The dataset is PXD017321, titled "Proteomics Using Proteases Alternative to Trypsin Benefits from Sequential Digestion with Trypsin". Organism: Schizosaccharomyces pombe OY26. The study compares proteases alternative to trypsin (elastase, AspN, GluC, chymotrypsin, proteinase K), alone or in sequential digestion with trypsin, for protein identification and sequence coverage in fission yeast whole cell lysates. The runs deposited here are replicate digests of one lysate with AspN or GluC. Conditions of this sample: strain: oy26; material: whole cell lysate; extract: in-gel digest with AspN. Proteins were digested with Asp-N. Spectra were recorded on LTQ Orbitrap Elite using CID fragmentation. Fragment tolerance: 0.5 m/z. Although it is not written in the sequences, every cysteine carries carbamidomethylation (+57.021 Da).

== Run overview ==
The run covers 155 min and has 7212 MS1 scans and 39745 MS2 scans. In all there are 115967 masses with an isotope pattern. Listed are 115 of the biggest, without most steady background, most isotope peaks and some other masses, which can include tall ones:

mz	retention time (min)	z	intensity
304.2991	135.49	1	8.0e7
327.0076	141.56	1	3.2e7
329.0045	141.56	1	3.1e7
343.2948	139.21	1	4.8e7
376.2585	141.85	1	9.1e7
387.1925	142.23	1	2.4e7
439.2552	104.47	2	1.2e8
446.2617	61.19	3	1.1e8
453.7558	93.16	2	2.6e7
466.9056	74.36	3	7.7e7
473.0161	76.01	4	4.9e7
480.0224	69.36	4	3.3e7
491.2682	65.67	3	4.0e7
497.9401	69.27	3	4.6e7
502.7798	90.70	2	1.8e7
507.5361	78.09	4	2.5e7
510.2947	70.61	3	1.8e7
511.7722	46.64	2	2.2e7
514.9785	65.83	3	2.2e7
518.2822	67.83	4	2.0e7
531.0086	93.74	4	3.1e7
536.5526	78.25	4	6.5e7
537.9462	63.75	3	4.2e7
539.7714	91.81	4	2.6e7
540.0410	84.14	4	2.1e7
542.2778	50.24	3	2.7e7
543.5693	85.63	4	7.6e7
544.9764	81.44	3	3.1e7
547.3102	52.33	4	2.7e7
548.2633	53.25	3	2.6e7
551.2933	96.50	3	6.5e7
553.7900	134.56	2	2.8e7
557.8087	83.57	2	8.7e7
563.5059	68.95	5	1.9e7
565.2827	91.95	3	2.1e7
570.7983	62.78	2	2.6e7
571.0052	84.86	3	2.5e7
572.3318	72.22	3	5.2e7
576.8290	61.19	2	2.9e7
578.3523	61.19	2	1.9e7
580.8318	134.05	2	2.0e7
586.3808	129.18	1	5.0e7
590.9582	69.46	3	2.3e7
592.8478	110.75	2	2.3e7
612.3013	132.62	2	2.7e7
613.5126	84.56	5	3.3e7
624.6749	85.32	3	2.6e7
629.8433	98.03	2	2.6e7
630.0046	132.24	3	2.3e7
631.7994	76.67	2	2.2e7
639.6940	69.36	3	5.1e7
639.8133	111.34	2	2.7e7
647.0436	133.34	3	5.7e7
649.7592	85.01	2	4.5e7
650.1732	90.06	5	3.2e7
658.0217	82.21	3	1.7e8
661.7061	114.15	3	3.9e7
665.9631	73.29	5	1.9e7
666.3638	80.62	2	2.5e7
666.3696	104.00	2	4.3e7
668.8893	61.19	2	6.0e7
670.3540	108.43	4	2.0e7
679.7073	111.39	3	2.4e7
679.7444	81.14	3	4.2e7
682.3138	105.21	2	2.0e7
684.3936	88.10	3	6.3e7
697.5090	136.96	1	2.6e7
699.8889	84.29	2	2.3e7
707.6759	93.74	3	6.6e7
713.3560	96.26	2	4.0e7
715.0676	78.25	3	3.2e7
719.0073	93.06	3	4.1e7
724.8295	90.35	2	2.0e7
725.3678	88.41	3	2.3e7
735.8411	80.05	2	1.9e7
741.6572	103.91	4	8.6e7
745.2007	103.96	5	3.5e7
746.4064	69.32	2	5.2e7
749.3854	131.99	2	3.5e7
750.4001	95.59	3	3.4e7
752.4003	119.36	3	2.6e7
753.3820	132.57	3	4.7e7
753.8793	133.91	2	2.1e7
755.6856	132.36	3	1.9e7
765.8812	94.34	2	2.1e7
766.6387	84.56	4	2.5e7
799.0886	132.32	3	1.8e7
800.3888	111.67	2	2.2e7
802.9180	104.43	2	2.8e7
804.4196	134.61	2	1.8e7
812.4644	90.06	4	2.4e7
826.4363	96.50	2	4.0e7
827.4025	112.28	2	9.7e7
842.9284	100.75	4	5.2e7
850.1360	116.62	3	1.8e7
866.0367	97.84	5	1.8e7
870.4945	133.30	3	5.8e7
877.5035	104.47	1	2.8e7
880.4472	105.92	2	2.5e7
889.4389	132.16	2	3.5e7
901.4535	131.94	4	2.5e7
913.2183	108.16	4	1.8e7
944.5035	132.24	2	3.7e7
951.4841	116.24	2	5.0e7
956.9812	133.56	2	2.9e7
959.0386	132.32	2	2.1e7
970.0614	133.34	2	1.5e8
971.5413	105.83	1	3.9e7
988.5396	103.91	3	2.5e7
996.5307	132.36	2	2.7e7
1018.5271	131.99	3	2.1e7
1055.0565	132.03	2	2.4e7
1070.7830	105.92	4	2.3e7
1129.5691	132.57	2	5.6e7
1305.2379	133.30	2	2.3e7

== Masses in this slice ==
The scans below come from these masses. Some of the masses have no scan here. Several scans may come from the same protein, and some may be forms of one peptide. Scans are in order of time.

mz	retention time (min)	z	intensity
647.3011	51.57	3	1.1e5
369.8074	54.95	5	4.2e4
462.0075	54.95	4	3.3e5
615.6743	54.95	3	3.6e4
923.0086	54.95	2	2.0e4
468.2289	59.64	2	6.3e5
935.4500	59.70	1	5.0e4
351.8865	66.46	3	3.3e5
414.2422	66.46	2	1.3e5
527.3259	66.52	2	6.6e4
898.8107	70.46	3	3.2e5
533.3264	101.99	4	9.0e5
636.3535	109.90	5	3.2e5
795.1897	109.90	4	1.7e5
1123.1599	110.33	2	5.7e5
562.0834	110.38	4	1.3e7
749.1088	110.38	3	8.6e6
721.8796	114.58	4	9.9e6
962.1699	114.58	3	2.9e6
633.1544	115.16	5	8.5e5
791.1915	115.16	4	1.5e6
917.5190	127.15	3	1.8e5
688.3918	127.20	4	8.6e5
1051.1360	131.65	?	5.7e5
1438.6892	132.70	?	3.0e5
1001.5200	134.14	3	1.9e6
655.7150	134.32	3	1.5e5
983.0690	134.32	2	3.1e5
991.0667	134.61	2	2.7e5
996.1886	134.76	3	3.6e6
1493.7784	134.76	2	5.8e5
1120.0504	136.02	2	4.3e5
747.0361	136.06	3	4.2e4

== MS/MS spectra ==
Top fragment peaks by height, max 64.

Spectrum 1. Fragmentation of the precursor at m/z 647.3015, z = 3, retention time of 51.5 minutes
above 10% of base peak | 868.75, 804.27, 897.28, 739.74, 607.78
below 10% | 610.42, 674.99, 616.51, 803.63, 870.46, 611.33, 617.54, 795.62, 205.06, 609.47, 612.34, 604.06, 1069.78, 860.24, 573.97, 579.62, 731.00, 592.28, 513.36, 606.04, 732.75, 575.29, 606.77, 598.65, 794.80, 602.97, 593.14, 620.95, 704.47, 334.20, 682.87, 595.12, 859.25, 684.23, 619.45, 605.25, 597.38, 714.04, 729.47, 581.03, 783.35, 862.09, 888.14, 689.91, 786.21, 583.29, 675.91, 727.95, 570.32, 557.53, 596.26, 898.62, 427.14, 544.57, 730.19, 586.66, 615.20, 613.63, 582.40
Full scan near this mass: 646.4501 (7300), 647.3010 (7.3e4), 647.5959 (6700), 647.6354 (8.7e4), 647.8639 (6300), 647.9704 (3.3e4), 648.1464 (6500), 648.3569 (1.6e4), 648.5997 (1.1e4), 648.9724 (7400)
Fragment ions:
- y2, 205.06
- y5, 592.28
- y17^2, 870.46
- b5, 513.36
- b6, 610.42
- b14^2, 674.99
- b15^2, 739.74
- b16^2, 804.27
- b17^2, 868.75
- b18^2, 897.28
Top hit: SIAKIPGGASHAEEEEEGE, probability 0.99
From: Elongation factor 3 (tef3, O94489)

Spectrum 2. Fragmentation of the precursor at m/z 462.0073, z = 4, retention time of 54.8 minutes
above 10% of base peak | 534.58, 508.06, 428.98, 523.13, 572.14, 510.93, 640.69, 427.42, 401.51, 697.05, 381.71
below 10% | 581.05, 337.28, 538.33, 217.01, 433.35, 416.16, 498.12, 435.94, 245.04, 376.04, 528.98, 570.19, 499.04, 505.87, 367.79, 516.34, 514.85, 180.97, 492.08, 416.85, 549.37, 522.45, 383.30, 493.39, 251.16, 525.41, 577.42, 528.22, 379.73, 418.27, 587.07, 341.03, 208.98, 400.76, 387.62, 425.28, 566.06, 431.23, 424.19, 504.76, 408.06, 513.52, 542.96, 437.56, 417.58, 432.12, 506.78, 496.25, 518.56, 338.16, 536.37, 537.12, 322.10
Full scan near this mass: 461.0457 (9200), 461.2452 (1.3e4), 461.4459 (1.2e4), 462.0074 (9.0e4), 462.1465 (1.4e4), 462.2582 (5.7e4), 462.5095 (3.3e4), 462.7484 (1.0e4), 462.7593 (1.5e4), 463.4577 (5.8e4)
Fragment ions:
- y5^2, 337.28
- y8^2, 508.06
- y9^2, 572.14
- y9^3, 381.71
- y10^2, 640.69
- y10^3, 427.42
- y11^2, 697.05
- y12^3, 510.93
- y13^3, 534.58
- b2, 245.04
Top hit: DEAHIHKIVEQLRTR, probability 0.99
From: Elongation factor 3 (tef3, O94489)

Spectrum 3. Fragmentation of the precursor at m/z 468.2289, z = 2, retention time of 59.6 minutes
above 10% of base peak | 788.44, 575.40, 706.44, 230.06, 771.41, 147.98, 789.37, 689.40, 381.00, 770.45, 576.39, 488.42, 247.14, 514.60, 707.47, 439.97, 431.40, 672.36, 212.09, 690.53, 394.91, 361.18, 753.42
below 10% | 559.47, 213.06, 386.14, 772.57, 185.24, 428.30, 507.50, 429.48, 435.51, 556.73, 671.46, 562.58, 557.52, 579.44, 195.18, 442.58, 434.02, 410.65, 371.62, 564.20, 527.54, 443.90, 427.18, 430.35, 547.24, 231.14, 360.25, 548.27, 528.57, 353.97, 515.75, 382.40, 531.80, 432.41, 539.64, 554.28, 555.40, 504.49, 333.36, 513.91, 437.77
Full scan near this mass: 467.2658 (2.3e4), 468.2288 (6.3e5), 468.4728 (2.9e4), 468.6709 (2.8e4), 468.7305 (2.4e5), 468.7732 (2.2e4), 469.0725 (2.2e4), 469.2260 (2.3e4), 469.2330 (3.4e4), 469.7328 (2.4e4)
Fragment ions:
- y1, 147.98
- y2, 247.14
- y3, 360.25
- y4, 488.42
- y5, 575.40
- y6, 706.44
- b2, 230.06
- b3, 361.18
- b6, 689.40
- b7, 788.44
- b7^2, 394.91
- b2-H2O, 212.09
- b6-H2O, 671.46
- b6-NH3, 672.36
- b7-H2O, 770.45
- b7-NH3, 771.41
- b6 13C, 690.53
- y6 13C, 707.47
- b7-NH3 13C, 772.57
- b7 13C, 789.37
Top hit: DNMSKLVE, probability 0.99
From: Elongation factor 3 (tef3, O94489)

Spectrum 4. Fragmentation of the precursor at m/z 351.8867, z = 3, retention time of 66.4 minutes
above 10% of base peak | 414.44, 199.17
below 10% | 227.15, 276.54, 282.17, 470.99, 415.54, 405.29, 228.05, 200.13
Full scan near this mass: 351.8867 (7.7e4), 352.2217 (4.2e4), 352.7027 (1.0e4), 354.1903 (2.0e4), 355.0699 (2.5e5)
Fragment ions:
- y7^2, 414.44
- y7^3, 276.54
- b2, 227.15
- a2 or y3^2, 199.17
Top hit: LLPGLYHIK, probability 0.90
From: Elongation factor 3 (tef3, O94489)

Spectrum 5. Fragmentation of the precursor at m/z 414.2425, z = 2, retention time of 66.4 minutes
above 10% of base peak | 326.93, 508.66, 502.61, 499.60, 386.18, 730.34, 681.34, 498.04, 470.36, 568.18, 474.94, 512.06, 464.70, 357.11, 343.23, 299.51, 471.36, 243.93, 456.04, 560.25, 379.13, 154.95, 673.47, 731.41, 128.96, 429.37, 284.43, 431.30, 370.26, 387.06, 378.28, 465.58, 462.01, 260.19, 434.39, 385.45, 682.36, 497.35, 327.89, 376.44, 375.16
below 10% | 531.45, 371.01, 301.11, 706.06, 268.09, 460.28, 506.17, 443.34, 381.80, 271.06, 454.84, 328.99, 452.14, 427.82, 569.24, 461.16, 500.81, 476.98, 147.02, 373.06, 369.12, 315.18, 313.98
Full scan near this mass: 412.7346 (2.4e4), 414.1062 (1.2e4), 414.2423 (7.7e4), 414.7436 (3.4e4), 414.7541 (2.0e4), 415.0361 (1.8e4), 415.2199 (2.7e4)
Fragment ions:
- y1, 147.02
- y2, 260.19
- y4, 560.25
- y5, 673.47
- y6, 730.34
- b2, 154.95
- b3, 268.09
- b5, 568.18
- b6, 681.34
- b5 13C, 569.24
- b6 13C, 682.36
- y6 13C, 731.41
Top hit: PGLYHIK, probability 0.99
From: Elongation factor 3 (tef3, O94489)

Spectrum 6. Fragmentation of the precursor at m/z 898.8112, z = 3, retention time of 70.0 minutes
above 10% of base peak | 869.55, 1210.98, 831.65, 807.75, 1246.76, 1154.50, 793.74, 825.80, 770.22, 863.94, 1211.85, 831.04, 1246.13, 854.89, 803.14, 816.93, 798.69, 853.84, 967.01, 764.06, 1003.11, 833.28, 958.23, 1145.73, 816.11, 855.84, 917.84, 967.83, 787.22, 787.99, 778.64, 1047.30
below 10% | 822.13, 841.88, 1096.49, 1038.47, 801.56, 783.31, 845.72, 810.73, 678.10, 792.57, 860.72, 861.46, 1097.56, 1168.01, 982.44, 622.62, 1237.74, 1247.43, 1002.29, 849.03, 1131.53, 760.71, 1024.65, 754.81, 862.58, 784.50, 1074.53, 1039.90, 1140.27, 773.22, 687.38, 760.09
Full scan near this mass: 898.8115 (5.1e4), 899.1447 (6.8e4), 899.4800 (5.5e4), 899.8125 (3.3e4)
Fragment ions:
- y8, 861.46
- y20^2, 1140.27
- y23^3, 860.72
- b11^2, 622.62
- b14^2, 803.14
- b16^2, 917.84
- b17^2, 967.01
- b18^2, 1047.30
- b20^2, 1154.50
- b21^2, 1210.98
- b21^3, 807.75
- b22^2, 1246.13
- b23^3, 869.55
Top hit: DTKAEVKKQSKETMTKVCTLIANA, probability 0.90
From: Elongation factor 3 (tef3, O94489)

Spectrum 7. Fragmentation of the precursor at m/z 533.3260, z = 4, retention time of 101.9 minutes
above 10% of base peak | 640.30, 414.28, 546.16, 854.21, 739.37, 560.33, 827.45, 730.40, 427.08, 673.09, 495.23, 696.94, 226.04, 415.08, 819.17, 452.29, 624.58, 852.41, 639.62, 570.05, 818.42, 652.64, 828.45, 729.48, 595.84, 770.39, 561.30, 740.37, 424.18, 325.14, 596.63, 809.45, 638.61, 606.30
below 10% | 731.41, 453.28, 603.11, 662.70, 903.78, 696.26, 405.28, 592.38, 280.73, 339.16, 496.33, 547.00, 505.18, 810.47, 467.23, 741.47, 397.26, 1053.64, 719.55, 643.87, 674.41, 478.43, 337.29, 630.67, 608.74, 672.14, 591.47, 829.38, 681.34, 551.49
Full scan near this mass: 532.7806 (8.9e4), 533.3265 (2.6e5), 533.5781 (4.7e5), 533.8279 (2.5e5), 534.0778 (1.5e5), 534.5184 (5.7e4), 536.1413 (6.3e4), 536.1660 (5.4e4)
Fragment ions:
- y3, 397.26
- y4, 560.33
- y4^2, 280.73
- y5^2, 337.29
- y6, 730.40
- y7, 827.45
- y7^2, 414.28
- y9, 1053.64
- y10^2, 591.47
- y11^2, 640.30
- y12^2, 696.94
- y13^2, 770.39
- y14^2, 818.42
- y14^3, 546.16
- y15^2, 854.21
- y16^2, 903.78
- b2, 226.04
- b3, 325.14
- b4, 424.18
- b5, 495.23
- b6, 592.38
- b7, 739.37
- b8, 852.41
- b11^2, 595.84
- b12^2, 652.64
- b14^2, 729.48
- b17^3, 624.58
- y7-H2O, 809.45
- b5 13C, 496.33
- y4 13C, 561.30
- y6 13C, 731.41
- b7 13C, 740.37
- y7 13C, 828.45
Top hit: PQVVAPFLPKLLPGLYHIK, probability 0.99
From: Elongation factor 3 (tef3, O94489)

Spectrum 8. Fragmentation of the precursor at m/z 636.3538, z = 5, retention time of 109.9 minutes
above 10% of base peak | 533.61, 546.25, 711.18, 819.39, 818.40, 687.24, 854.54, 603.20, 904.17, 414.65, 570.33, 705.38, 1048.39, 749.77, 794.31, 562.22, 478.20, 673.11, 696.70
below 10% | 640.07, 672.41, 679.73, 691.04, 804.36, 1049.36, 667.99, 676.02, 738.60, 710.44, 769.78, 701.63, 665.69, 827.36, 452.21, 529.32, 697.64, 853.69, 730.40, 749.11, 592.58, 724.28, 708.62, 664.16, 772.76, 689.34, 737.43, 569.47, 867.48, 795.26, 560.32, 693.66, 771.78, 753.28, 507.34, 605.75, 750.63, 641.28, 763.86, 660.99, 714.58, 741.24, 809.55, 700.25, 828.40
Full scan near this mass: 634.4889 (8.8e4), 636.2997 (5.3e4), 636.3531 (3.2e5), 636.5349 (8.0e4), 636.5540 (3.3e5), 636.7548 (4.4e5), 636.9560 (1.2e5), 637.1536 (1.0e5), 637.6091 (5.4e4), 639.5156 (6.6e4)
Against scan 7, the neutral mass is about 1047.46 Da heavier. The peaks in common include that scan's y4, y6, y7, y11^2, y12^2, y14^2 and y14^3.
Fragment ions:
- y4, 560.32
- y6, 730.40
- y7, 827.36
- y11^2, 640.07
- y12^2, 696.70
- y14^2, 818.40
- y14^3, 546.25
- y19^3, 711.18
- b6, 705.38
- b7, 804.36
- b9, 1048.39
- b6-H2O or b12^2, 687.24
- y7 13C, 828.40
- b9 13C, 1049.36
Top hit: DNM[Oxidation]SKLVEDPQVVAPFLPKLLPGLYHIK, probability 0.99
From: Elongation factor 3 (tef3, O94489)

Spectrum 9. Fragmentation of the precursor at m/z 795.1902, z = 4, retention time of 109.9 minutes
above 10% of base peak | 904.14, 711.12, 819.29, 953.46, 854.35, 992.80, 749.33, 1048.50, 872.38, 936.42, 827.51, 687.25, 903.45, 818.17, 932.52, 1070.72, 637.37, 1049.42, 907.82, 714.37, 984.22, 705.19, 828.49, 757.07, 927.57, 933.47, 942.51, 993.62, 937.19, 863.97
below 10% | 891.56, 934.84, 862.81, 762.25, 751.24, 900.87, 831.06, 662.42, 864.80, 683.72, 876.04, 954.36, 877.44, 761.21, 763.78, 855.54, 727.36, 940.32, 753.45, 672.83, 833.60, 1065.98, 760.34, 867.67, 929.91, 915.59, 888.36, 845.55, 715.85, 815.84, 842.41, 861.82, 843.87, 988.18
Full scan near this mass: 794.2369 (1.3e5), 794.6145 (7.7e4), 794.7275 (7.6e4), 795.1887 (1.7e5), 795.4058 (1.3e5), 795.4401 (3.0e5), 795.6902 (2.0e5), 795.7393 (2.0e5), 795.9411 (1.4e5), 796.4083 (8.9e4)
The same neutral mass as scan 8, at another charge and at about the same time. Recurring here: that scan's b9, y7 and y19^3.
Fragment ions:
- y7, 827.51
- y15^2, 854.35
- y17^2, 953.46
- y19^3, 711.12
- b9, 1048.50
- b11^2, 637.37
- y7 13C, 828.49
- b9 13C, 1049.42
Top hit: DNM[Oxidation]SKLVEDPQVVAPFLPKLLPGLYHIK, probability 0.90
From: Elongation factor 3 (tef3, O94489)

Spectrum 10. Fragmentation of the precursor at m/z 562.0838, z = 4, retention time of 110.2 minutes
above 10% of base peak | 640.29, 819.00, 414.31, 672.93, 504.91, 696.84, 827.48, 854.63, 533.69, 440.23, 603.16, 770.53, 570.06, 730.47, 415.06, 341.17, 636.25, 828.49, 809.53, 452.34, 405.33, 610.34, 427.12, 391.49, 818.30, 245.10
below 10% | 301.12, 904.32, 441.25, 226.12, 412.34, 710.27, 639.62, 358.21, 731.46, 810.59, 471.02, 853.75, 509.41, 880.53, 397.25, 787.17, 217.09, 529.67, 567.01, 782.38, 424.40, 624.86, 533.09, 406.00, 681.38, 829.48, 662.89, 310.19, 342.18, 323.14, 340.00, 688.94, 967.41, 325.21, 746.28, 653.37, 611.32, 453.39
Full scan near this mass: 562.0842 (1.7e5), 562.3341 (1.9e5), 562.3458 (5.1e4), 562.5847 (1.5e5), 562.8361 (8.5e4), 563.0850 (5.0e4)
Relative to scan 7, this peptide measures about 115.03 Da heavier. Recurring here: that scan's y3, y6, y7, y7^2, y11^2 and y12^2. Moved by the same mass, divided by the ion's charge: scan 7's b2 to 341.17 (b3 here), b3 to 440.23 (b4 here), b5 to 610.34 (b6 here), b8 to 967.41 (b9 here), b11^2 to 653.37 (b12^2 here).
Fragment ions:
- y3, 397.25
- y6, 730.47
- y7, 827.48
- y7^2, 414.31
- y11^2, 640.29
- y11^3, 427.12
- y12^2, 696.84
- y14^2, 819.00
- y15^3, 570.06
- y16^3, 603.16
- b3, 341.17
- b4, 440.23
- b6, 610.34
- b9, 967.41
- b12^2, 653.37
- b13^2, 710.27
- b15^2, 787.17
- y7-H2O, 809.53
- b3-H2O, 323.14
- b4 13C, 441.25
- b6 13C, 611.32
- y6 13C, 731.46
- y7-H2O 13C, 810.59
- y7 13C, 828.49
Top hit: DPQVVAPFLPKLLPGLYHIK, probability 0.99
From: Elongation factor 3 (tef3, O94489)

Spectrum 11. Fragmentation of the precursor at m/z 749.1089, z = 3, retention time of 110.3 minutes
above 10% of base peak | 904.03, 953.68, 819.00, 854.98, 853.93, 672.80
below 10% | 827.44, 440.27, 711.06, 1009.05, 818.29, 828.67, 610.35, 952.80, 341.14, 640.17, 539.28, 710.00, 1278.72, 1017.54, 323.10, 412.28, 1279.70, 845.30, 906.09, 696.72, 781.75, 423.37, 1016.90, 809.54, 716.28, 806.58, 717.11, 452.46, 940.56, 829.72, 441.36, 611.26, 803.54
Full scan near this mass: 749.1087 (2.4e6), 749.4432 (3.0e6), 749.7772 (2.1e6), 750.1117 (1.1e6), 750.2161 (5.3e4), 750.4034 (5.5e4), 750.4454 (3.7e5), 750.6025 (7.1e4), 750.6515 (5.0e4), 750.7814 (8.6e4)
Same neutral mass as scan 10, at another charge and at about the same time. Shared peaks include that scan's b3, b4, b6, b13^2, y7 and y11^2.
Fragment ions:
- y7, 827.44
- y8, 940.56
- y11, 1278.72
- y11^2, 640.17
- y15^2, 853.93
- y16^2, 904.03
- y18^2, 1017.54
- y19^3, 711.06
- b3, 341.14
- b4, 440.27
- b5, 539.28
- b6, 610.35
- b13^2, 710.00
- b3-H2O, 323.10
- b4 13C, 441.36
- b6 13C, 611.26
- y11 13C, 1279.70
Top hit: DPQVVAPFLPKLLPGLYHIK, probability 0.90
From: Elongation factor 3 (tef3, O94489)

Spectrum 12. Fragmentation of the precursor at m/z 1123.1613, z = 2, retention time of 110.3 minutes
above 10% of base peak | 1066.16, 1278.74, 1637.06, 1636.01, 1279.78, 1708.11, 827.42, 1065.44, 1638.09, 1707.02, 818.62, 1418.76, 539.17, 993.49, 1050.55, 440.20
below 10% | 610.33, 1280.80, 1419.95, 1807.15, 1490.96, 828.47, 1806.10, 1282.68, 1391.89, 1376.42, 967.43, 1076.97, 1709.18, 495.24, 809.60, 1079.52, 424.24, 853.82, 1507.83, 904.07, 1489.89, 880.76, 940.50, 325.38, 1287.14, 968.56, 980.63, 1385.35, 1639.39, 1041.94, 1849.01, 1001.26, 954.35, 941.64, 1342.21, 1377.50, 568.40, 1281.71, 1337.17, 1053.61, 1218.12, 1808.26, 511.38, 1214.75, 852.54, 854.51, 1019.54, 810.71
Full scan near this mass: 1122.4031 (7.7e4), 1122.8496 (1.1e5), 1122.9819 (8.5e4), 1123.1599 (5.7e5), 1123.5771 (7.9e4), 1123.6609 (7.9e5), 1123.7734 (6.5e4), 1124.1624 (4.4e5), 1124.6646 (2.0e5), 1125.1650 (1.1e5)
The same neutral mass as scan 10, in a different charge state and at about the same time. The peaks in common include that scan's b4, b6, b9, y7 and y14^2.
Fragment ions:
- y7, 827.42
- y8, 940.50
- y9, 1053.61
- y11, 1278.74
- y12, 1391.89
- y14, 1636.01
- y14^2, 818.62
- y15, 1707.02
- y16, 1806.10
- y19^2, 1065.44
- b4, 440.20
- b5, 539.17
- b6, 610.33
- b8, 854.51
- b9, 967.43
- b13, 1418.76
- b17, 1849.01
- b18^2, 993.49
- b19^2, 1050.55
- a5, 511.38
- y7 13C, 828.47
- b9 13C, 968.56
- y11 13C, 1279.78
- b13 13C, 1419.95
- y14 13C, 1637.06
- y16 13C, 1807.15
Top hit: DPQVVAPFLPKLLPGLYHIK, probability 0.99
From: Elongation factor 3 (tef3, O94489)

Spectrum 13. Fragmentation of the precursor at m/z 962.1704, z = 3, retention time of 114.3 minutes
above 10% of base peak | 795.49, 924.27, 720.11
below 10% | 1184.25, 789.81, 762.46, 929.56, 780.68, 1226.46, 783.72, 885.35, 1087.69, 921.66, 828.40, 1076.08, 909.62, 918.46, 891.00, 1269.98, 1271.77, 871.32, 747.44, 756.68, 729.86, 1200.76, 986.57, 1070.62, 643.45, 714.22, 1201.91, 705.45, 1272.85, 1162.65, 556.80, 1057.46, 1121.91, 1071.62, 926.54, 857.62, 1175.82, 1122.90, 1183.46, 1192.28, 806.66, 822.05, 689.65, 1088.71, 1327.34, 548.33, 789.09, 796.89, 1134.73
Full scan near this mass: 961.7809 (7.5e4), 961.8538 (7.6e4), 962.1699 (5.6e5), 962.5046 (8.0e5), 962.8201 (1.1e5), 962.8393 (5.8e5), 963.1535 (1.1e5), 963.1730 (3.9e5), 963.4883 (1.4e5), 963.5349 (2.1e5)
Fragment ions:
- y8, 885.35
- y10, 1087.69
- y12, 1271.77
- y15^2, 828.40
- y19^3, 720.11
- y21^3, 795.49
- y25^3, 924.27
- y10 13C, 1088.71
- y12 13C, 1272.85
Top hit: DTIGDPECRSVVQRAITTLERVGNVV, probability 0.90
From: Elongation factor 3 (tef3, O94489)

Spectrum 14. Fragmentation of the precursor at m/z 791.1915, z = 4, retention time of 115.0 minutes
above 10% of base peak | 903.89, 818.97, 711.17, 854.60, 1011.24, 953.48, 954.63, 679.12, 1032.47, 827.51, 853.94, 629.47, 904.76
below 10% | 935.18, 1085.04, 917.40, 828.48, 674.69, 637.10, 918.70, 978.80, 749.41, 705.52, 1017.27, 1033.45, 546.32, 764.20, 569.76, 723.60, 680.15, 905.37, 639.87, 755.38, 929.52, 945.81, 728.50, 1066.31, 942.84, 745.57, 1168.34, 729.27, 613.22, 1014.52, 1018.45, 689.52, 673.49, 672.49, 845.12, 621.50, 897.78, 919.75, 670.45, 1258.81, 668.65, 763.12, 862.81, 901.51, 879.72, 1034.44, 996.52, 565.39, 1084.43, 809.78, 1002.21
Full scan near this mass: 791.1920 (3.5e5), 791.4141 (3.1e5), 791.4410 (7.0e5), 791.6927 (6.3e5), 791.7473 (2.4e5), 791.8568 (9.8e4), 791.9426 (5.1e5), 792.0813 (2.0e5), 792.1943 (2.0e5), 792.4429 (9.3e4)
Against scan 9, this peptide measures about 15.99 Da lighter. Recurring here: scan 9's y7, y15^2, y17^2 and y19^3. Shifted by that mass, divided by the ion's charge: scan 9's b9 to 1032.47, b11^2 to 629.47.
Fragment ions:
- y5, 673.49
- y7, 827.51
- y14^2, 818.97
- y15^2, 853.94
- y16^2, 903.89
- y17^2, 953.48
- y18^2, 1017.27
- y19^3, 711.17
- b8, 917.40
- b9, 1032.47
- b11^2, 629.47
- b12^2, 679.12
- y7 13C, 828.48
- b9 13C, 1033.45
Top hit: DNMSKLVEDPQVVAPFLPKLLPGLYHIK, probability 0.90
From: Elongation factor 3 (tef3, O94489)

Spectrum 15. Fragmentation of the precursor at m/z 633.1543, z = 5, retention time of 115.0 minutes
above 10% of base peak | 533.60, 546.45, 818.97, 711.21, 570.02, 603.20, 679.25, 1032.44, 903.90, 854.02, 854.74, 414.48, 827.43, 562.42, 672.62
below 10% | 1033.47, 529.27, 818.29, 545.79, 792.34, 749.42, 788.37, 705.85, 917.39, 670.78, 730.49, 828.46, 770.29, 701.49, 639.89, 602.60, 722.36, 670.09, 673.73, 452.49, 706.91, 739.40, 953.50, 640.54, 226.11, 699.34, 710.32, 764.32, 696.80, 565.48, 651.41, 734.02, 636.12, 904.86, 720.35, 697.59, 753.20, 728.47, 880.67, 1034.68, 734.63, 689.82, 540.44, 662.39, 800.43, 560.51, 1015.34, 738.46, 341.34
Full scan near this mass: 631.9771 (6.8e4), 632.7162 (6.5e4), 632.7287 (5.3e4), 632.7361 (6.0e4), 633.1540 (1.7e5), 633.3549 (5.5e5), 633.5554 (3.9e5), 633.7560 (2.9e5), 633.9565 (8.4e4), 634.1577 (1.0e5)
Same neutral mass as scan 14, at another charge and at about the same time. Shared peaks include scan 14's b8, b9, b12^2, y7, y14^2, y15^2, y16^2 and y19^3.
Fragment ions:
- y6, 730.49
- y7, 827.43
- y7^2, 414.48
- y14^2, 818.97
- y14^3, 546.45
- y15^2, 854.02
- y15^3, 570.02
- y16^2, 903.90
- y19^3, 711.21
- b7, 788.37
- b8, 917.39
- b9, 1032.44
- b12^2, 679.25
- y7 13C, 828.46
- b9 13C, 1033.47
Top hit: DNMSKLVEDPQVVAPFLPKLLPGLYHIK, probability 0.99
From: Elongation factor 3 (tef3, O94489)

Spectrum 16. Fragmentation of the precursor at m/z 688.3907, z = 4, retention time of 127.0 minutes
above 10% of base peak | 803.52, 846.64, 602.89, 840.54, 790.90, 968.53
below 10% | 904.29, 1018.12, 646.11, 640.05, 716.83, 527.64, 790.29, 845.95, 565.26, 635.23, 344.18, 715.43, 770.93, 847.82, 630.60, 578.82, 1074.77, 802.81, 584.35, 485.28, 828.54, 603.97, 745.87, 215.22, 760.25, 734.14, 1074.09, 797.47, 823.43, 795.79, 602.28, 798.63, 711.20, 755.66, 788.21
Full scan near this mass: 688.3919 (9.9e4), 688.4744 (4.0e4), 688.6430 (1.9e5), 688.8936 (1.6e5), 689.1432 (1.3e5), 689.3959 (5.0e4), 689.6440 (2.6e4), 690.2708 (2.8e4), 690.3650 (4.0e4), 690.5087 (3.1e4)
Fragment ions:
- y6, 715.43
- y15^2, 790.90
- y15^3, 527.64
- y17^3, 602.89
- y18^2, 968.53
- y21^3, 770.93
- b3, 344.18
- y23-H2O^3 or y23-NH3^3, 840.54
- y23^3 or y16^2, 846.64
Top hit: DVEPYLVELLPAVIAKVADKQNAVR, probability 0.90
From: Elongation factor 3 (tef3, O94489)

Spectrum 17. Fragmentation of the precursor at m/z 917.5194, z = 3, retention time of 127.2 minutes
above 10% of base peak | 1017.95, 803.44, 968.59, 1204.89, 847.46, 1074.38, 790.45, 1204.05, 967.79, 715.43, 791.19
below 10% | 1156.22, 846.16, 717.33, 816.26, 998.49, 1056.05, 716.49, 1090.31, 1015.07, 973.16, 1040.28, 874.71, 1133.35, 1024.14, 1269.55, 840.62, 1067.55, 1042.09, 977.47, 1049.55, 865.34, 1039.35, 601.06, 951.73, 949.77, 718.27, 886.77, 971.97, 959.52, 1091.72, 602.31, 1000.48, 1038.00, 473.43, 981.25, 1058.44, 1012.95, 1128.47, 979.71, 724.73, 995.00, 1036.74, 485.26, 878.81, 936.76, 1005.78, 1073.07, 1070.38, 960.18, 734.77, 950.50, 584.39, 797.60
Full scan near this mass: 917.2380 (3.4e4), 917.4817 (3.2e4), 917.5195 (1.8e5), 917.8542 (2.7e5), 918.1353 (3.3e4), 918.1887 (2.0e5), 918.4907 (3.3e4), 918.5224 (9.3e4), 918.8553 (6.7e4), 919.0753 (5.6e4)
Fragment ions:
- y6, 715.43
- y9, 1000.48
- y15^2, 790.45
- y16^2, 847.46
- y18^2, 967.79
- y19^2, 1017.95
- y20^2, 1074.38
- b6, 717.33
- b7, 816.26
- b9, 1058.44
- y22^3 or b15-H2O^2, 803.44
- b22^2 or y22^2, 1204.05
- y6 13C, 716.49
- b6 13C, 718.27
Top hit: DVEPYLVELLPAVIAKVADKQNAVR, probability 0.90
From: Elongation factor 3 (tef3, O94489)

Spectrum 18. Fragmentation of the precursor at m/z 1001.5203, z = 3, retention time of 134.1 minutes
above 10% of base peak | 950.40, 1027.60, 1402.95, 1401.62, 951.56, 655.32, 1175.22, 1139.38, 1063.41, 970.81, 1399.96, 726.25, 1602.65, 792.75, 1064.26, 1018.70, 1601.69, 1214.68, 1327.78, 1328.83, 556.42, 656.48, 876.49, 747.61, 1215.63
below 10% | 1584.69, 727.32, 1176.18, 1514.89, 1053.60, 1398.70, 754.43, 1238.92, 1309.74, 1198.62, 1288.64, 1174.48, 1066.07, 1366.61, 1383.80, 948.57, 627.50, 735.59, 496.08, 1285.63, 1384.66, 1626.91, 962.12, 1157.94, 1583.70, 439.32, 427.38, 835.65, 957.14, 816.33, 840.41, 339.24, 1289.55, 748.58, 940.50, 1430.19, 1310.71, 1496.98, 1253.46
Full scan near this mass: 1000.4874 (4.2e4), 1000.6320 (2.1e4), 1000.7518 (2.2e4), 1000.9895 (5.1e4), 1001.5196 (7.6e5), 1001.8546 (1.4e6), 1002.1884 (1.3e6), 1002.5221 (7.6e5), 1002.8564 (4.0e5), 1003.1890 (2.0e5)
Fragment ions:
- y8, 950.40
- y9, 1063.41
- y13, 1514.89
- b5, 556.42
- b7, 726.25
- b18^2, 970.81
- b26^2, 1399.96
- b6 or y5, 655.32
- y12 or b13, 1401.62
- y14-NH3 or b15-NH3, 1584.69
- y14 or b15, 1601.69
- b7 13C, 727.32
- y8 13C, 951.56
- y9 13C, 1064.26
Top hit: DVLVEVAPSQLSYSLPQIIPVVSESM[Oxidation]W, probability 0.98
From: Elongation factor 3 (tef3, O94489)

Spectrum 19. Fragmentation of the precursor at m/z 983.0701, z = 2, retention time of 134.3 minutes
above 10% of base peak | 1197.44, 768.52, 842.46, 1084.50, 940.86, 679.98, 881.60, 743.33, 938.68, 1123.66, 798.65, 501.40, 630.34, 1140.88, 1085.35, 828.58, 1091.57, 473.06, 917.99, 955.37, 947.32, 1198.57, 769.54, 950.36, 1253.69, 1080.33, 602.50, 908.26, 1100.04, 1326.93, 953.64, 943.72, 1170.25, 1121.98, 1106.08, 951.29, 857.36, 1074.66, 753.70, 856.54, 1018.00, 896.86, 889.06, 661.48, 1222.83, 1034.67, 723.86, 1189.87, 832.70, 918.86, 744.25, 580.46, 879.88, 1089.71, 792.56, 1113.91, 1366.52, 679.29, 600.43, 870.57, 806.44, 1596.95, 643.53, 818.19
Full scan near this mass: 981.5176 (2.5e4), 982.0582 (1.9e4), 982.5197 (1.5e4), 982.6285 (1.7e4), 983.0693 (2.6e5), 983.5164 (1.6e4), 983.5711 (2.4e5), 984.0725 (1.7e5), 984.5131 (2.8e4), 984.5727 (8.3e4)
Fragment ions:
- y5, 501.40
- y6, 600.43
- y8, 768.52
- y9, 881.60
- y11, 1123.66
- y12, 1222.83
- y15^2, 798.65
- b5, 630.34
- b6, 743.33
- b7, 842.46
- b9, 1084.50
- b16^2, 889.06
- b17^2, 938.68
- b6 13C, 744.25
- y8 13C, 769.54
- b9 13C, 1085.35
Top hit: [Delta:H(2)C(2)]-DVEPYLVELLPAVIAKVA, probability 0.90
From: Elongation factor 3 (tef3, O94489)

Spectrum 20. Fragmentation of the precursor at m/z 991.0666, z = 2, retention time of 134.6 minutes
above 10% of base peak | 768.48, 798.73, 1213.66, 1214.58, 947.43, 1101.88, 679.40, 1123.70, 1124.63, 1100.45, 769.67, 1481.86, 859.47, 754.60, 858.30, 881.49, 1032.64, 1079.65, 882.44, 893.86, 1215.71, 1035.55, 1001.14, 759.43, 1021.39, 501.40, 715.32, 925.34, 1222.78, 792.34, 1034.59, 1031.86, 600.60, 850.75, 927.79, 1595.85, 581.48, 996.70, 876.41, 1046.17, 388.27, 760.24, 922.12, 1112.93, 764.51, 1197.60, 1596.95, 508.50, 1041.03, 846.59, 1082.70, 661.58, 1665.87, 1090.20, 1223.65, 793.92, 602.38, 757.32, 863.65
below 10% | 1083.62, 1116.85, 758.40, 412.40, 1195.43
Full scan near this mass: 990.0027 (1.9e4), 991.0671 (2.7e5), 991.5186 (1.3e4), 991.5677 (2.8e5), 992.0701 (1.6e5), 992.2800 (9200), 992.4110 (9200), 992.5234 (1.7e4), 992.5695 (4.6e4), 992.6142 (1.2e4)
Fragment ions:
- y4, 388.27
- y5, 501.40
- y6, 600.60
- y8, 768.48
- y9, 881.49
- y11, 1123.70
- y12, 1222.78
- y15, 1595.85
- y15^2, 798.73
- b6, 759.43
- b7, 858.30
- b9, 1100.45
- b10, 1213.66
- b6 13C, 760.24
- y8 13C, 769.67
- b10 13C, 1214.58
- y12 13C, 1223.65
- y15 13C, 1596.95
Top hit: [Acetyl]-DVEPYLVELLPAVIAKVA, probability 0.35
From: Elongation factor 3 (tef3, O94489), if the peptide is right

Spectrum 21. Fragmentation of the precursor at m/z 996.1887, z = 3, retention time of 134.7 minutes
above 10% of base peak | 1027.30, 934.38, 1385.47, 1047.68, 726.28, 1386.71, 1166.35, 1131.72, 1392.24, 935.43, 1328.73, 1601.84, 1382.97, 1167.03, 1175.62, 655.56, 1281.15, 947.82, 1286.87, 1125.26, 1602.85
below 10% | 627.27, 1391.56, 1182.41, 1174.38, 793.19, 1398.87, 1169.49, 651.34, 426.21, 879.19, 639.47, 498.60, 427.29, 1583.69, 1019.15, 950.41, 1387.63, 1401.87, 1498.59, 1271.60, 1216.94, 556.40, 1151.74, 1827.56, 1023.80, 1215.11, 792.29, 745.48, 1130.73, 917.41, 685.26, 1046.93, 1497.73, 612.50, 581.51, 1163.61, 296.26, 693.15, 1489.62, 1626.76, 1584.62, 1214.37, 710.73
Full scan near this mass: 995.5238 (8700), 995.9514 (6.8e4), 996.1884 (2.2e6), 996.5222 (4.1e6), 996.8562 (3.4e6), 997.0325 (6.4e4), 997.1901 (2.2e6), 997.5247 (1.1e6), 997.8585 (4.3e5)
Relative to scan 18, the neutral mass is about 15.99 Da lighter. Shared peaks include that scan's b5 and b7. Moved by the same mass, divided by the ion's charge: that scan's b26^2 to 1391.56, y8 to 934.38, y9 to 1047.68, y13 to 1498.59.
Fragment ions:
- y8, 934.38
- y9, 1047.68
- y12, 1385.47
- y13, 1498.59
- b5, 556.40
- b6, 655.56
- b7, 726.28
- b11, 1151.74
- b13, 1401.87
- b15, 1601.84
- b19^2, 1027.30
- b21^2, 1125.26
- b22^2, 1174.38
- b26^2, 1391.56
- b26-H2O^2, 1382.97
- a6, 627.27
- y8 13C, 935.43
- b15 13C, 1602.85
Top hit: DVLVEVAPSQLSYSLPQIIPVVSESMW, probability 0.90
From: Elongation factor 3 (tef3, O94489)

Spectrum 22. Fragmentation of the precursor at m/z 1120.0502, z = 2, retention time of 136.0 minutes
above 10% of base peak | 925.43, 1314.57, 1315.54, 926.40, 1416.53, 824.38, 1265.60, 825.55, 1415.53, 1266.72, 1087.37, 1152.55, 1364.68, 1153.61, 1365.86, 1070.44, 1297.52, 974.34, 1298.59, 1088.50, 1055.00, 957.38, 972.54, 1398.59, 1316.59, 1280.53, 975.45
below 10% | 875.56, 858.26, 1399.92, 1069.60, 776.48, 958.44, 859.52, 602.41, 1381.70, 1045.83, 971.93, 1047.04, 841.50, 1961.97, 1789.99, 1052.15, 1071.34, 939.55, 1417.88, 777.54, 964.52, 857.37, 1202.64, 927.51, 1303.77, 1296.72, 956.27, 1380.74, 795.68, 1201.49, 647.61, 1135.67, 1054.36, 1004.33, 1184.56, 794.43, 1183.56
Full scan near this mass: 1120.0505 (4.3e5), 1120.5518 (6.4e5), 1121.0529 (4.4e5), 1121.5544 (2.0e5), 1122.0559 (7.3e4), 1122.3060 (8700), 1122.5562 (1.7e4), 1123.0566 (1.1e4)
Fragment ions:
- y7, 824.38
- y8, 925.43
- y10, 1152.55
- y11, 1265.60
- y12, 1364.68
- b8, 974.34
- b9, 1087.37
- b10, 1201.49
- b11, 1314.57
- b12, 1415.53
- y10-NH3, 1135.67
- b7-H2O, 857.37
- b7-NH3, 858.26
- b8-H2O, 956.27
- b8-NH3, 957.38
- b9-NH3, 1070.44
- b10-H2O, 1183.56
- b10-NH3, 1184.56
- b11-NH3, 1297.52
- b12-NH3, 1398.59
- y8 13C, 926.40
- b8-NH3 13C, 958.44
- b8 13C, 975.45
- b9-NH3 13C, 1071.34
- b9 13C, 1088.50
- y10 13C, 1153.61
- y11 13C, 1266.72
- b11-NH3 13C, 1298.59
- b11 13C, 1315.54
- y12 13C, 1365.86
Top hit: DNENESWVLNITPYLTAFI, probability 0.90
From: Elongation factor 3 (tef3, O94489)

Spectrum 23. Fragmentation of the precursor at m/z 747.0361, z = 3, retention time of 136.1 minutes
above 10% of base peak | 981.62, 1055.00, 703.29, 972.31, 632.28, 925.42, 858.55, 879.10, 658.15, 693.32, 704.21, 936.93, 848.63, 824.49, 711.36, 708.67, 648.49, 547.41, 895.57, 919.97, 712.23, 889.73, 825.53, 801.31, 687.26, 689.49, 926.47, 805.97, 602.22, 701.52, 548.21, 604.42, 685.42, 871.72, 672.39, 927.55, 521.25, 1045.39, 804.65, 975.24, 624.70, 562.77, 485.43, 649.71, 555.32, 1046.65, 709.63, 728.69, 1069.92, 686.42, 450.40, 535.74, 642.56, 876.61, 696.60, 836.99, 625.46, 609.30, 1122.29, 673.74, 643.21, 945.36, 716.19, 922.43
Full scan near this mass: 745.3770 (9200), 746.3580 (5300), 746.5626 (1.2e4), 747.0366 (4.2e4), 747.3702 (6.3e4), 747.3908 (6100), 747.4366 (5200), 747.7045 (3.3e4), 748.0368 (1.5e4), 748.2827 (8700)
Fragment ions:
- y7, 824.49
- y8, 925.42
- b5, 602.22
- b11^2, 658.15
- b12^2, 708.67
- b16^2, 945.36
- b18^2, 1055.00
- y7 13C, 825.53
- y8 13C, 926.47
Top hit: DNENESWVLNITPYLTAFI, probability 0.60
From: Elongation factor 3 (tef3, O94489), if the peptide is right

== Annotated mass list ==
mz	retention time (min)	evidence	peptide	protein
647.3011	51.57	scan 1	SIAKIPGGASHAEEEEEGE	tef3
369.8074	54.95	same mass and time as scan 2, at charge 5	DEAHIHKIVEQLRTR	tef3
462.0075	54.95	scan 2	DEAHIHKIVEQLRTR	tef3
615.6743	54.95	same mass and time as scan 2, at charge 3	DEAHIHKIVEQLRTR	tef3
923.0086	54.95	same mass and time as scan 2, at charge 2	DEAHIHKIVEQLRTR	tef3
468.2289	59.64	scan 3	DNMSKLVE	tef3
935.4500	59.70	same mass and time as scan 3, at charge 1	DNMSKLVE	tef3
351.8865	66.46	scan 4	LLPGLYHIK	tef3
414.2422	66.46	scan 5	PGLYHIK	tef3
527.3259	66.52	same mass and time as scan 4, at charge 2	LLPGLYHIK	tef3
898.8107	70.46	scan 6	DTKAEVKKQSKETMTKVCTLIANA	tef3
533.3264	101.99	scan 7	PQVVAPFLPKLLPGLYHIK	tef3
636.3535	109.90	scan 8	DNM[Oxidation]SKLVEDPQVVAPFLPKLLPGLYHIK	tef3
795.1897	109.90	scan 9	DNM[Oxidation]SKLVEDPQVVAPFLPKLLPGLYHIK	tef3
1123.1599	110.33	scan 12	DPQVVAPFLPKLLPGLYHIK	tef3
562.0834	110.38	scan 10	DPQVVAPFLPKLLPGLYHIK	tef3
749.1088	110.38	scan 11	DPQVVAPFLPKLLPGLYHIK	tef3
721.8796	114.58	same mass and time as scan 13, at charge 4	DTIGDPECRSVVQRAITTLERVGNVV	tef3
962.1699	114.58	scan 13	DTIGDPECRSVVQRAITTLERVGNVV	tef3
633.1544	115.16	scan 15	DNMSKLVEDPQVVAPFLPKLLPGLYHIK	tef3
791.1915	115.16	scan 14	DNMSKLVEDPQVVAPFLPKLLPGLYHIK	tef3
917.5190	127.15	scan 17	DVEPYLVELLPAVIAKVADKQNAVR	tef3
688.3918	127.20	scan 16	DVEPYLVELLPAVIAKVADKQNAVR	tef3
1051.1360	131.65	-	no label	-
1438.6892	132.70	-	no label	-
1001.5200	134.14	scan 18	DVLVEVAPSQLSYSLPQIIPVVSESM[Oxidation]W	tef3
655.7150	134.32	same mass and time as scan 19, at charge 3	[Delta:H(2)C(2)]-DVEPYLVELLPAVIAKVA	tef3
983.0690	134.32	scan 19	[Delta:H(2)C(2)]-DVEPYLVELLPAVIAKVA	tef3
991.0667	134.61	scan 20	[Acetyl]-DVEPYLVELLPAVIAKVA (only a guess)	tef3, if the peptide is right
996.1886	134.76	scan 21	DVLVEVAPSQLSYSLPQIIPVVSESMW	tef3
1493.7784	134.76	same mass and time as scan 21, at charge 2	DVLVEVAPSQLSYSLPQIIPVVSESMW	tef3
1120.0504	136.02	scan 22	DNENESWVLNITPYLTAFI	tef3
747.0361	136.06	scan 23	DNENESWVLNITPYLTAFI (uncertain)	tef3, if the peptide is right

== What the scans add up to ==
- Scans 1, 2, 3, 4, 5, 6, 7, 8, 9, 10, 11, 12, 13, 14, 15, 16, 17, 18, 19, 21 and 22: 14 peptides of Elongation factor 3 (tef3, O94489). These scans cover residues 88-112, 159-209, 276-329 and 381-433 of its 1047 residues. Scans 20 and 23 may belong here too.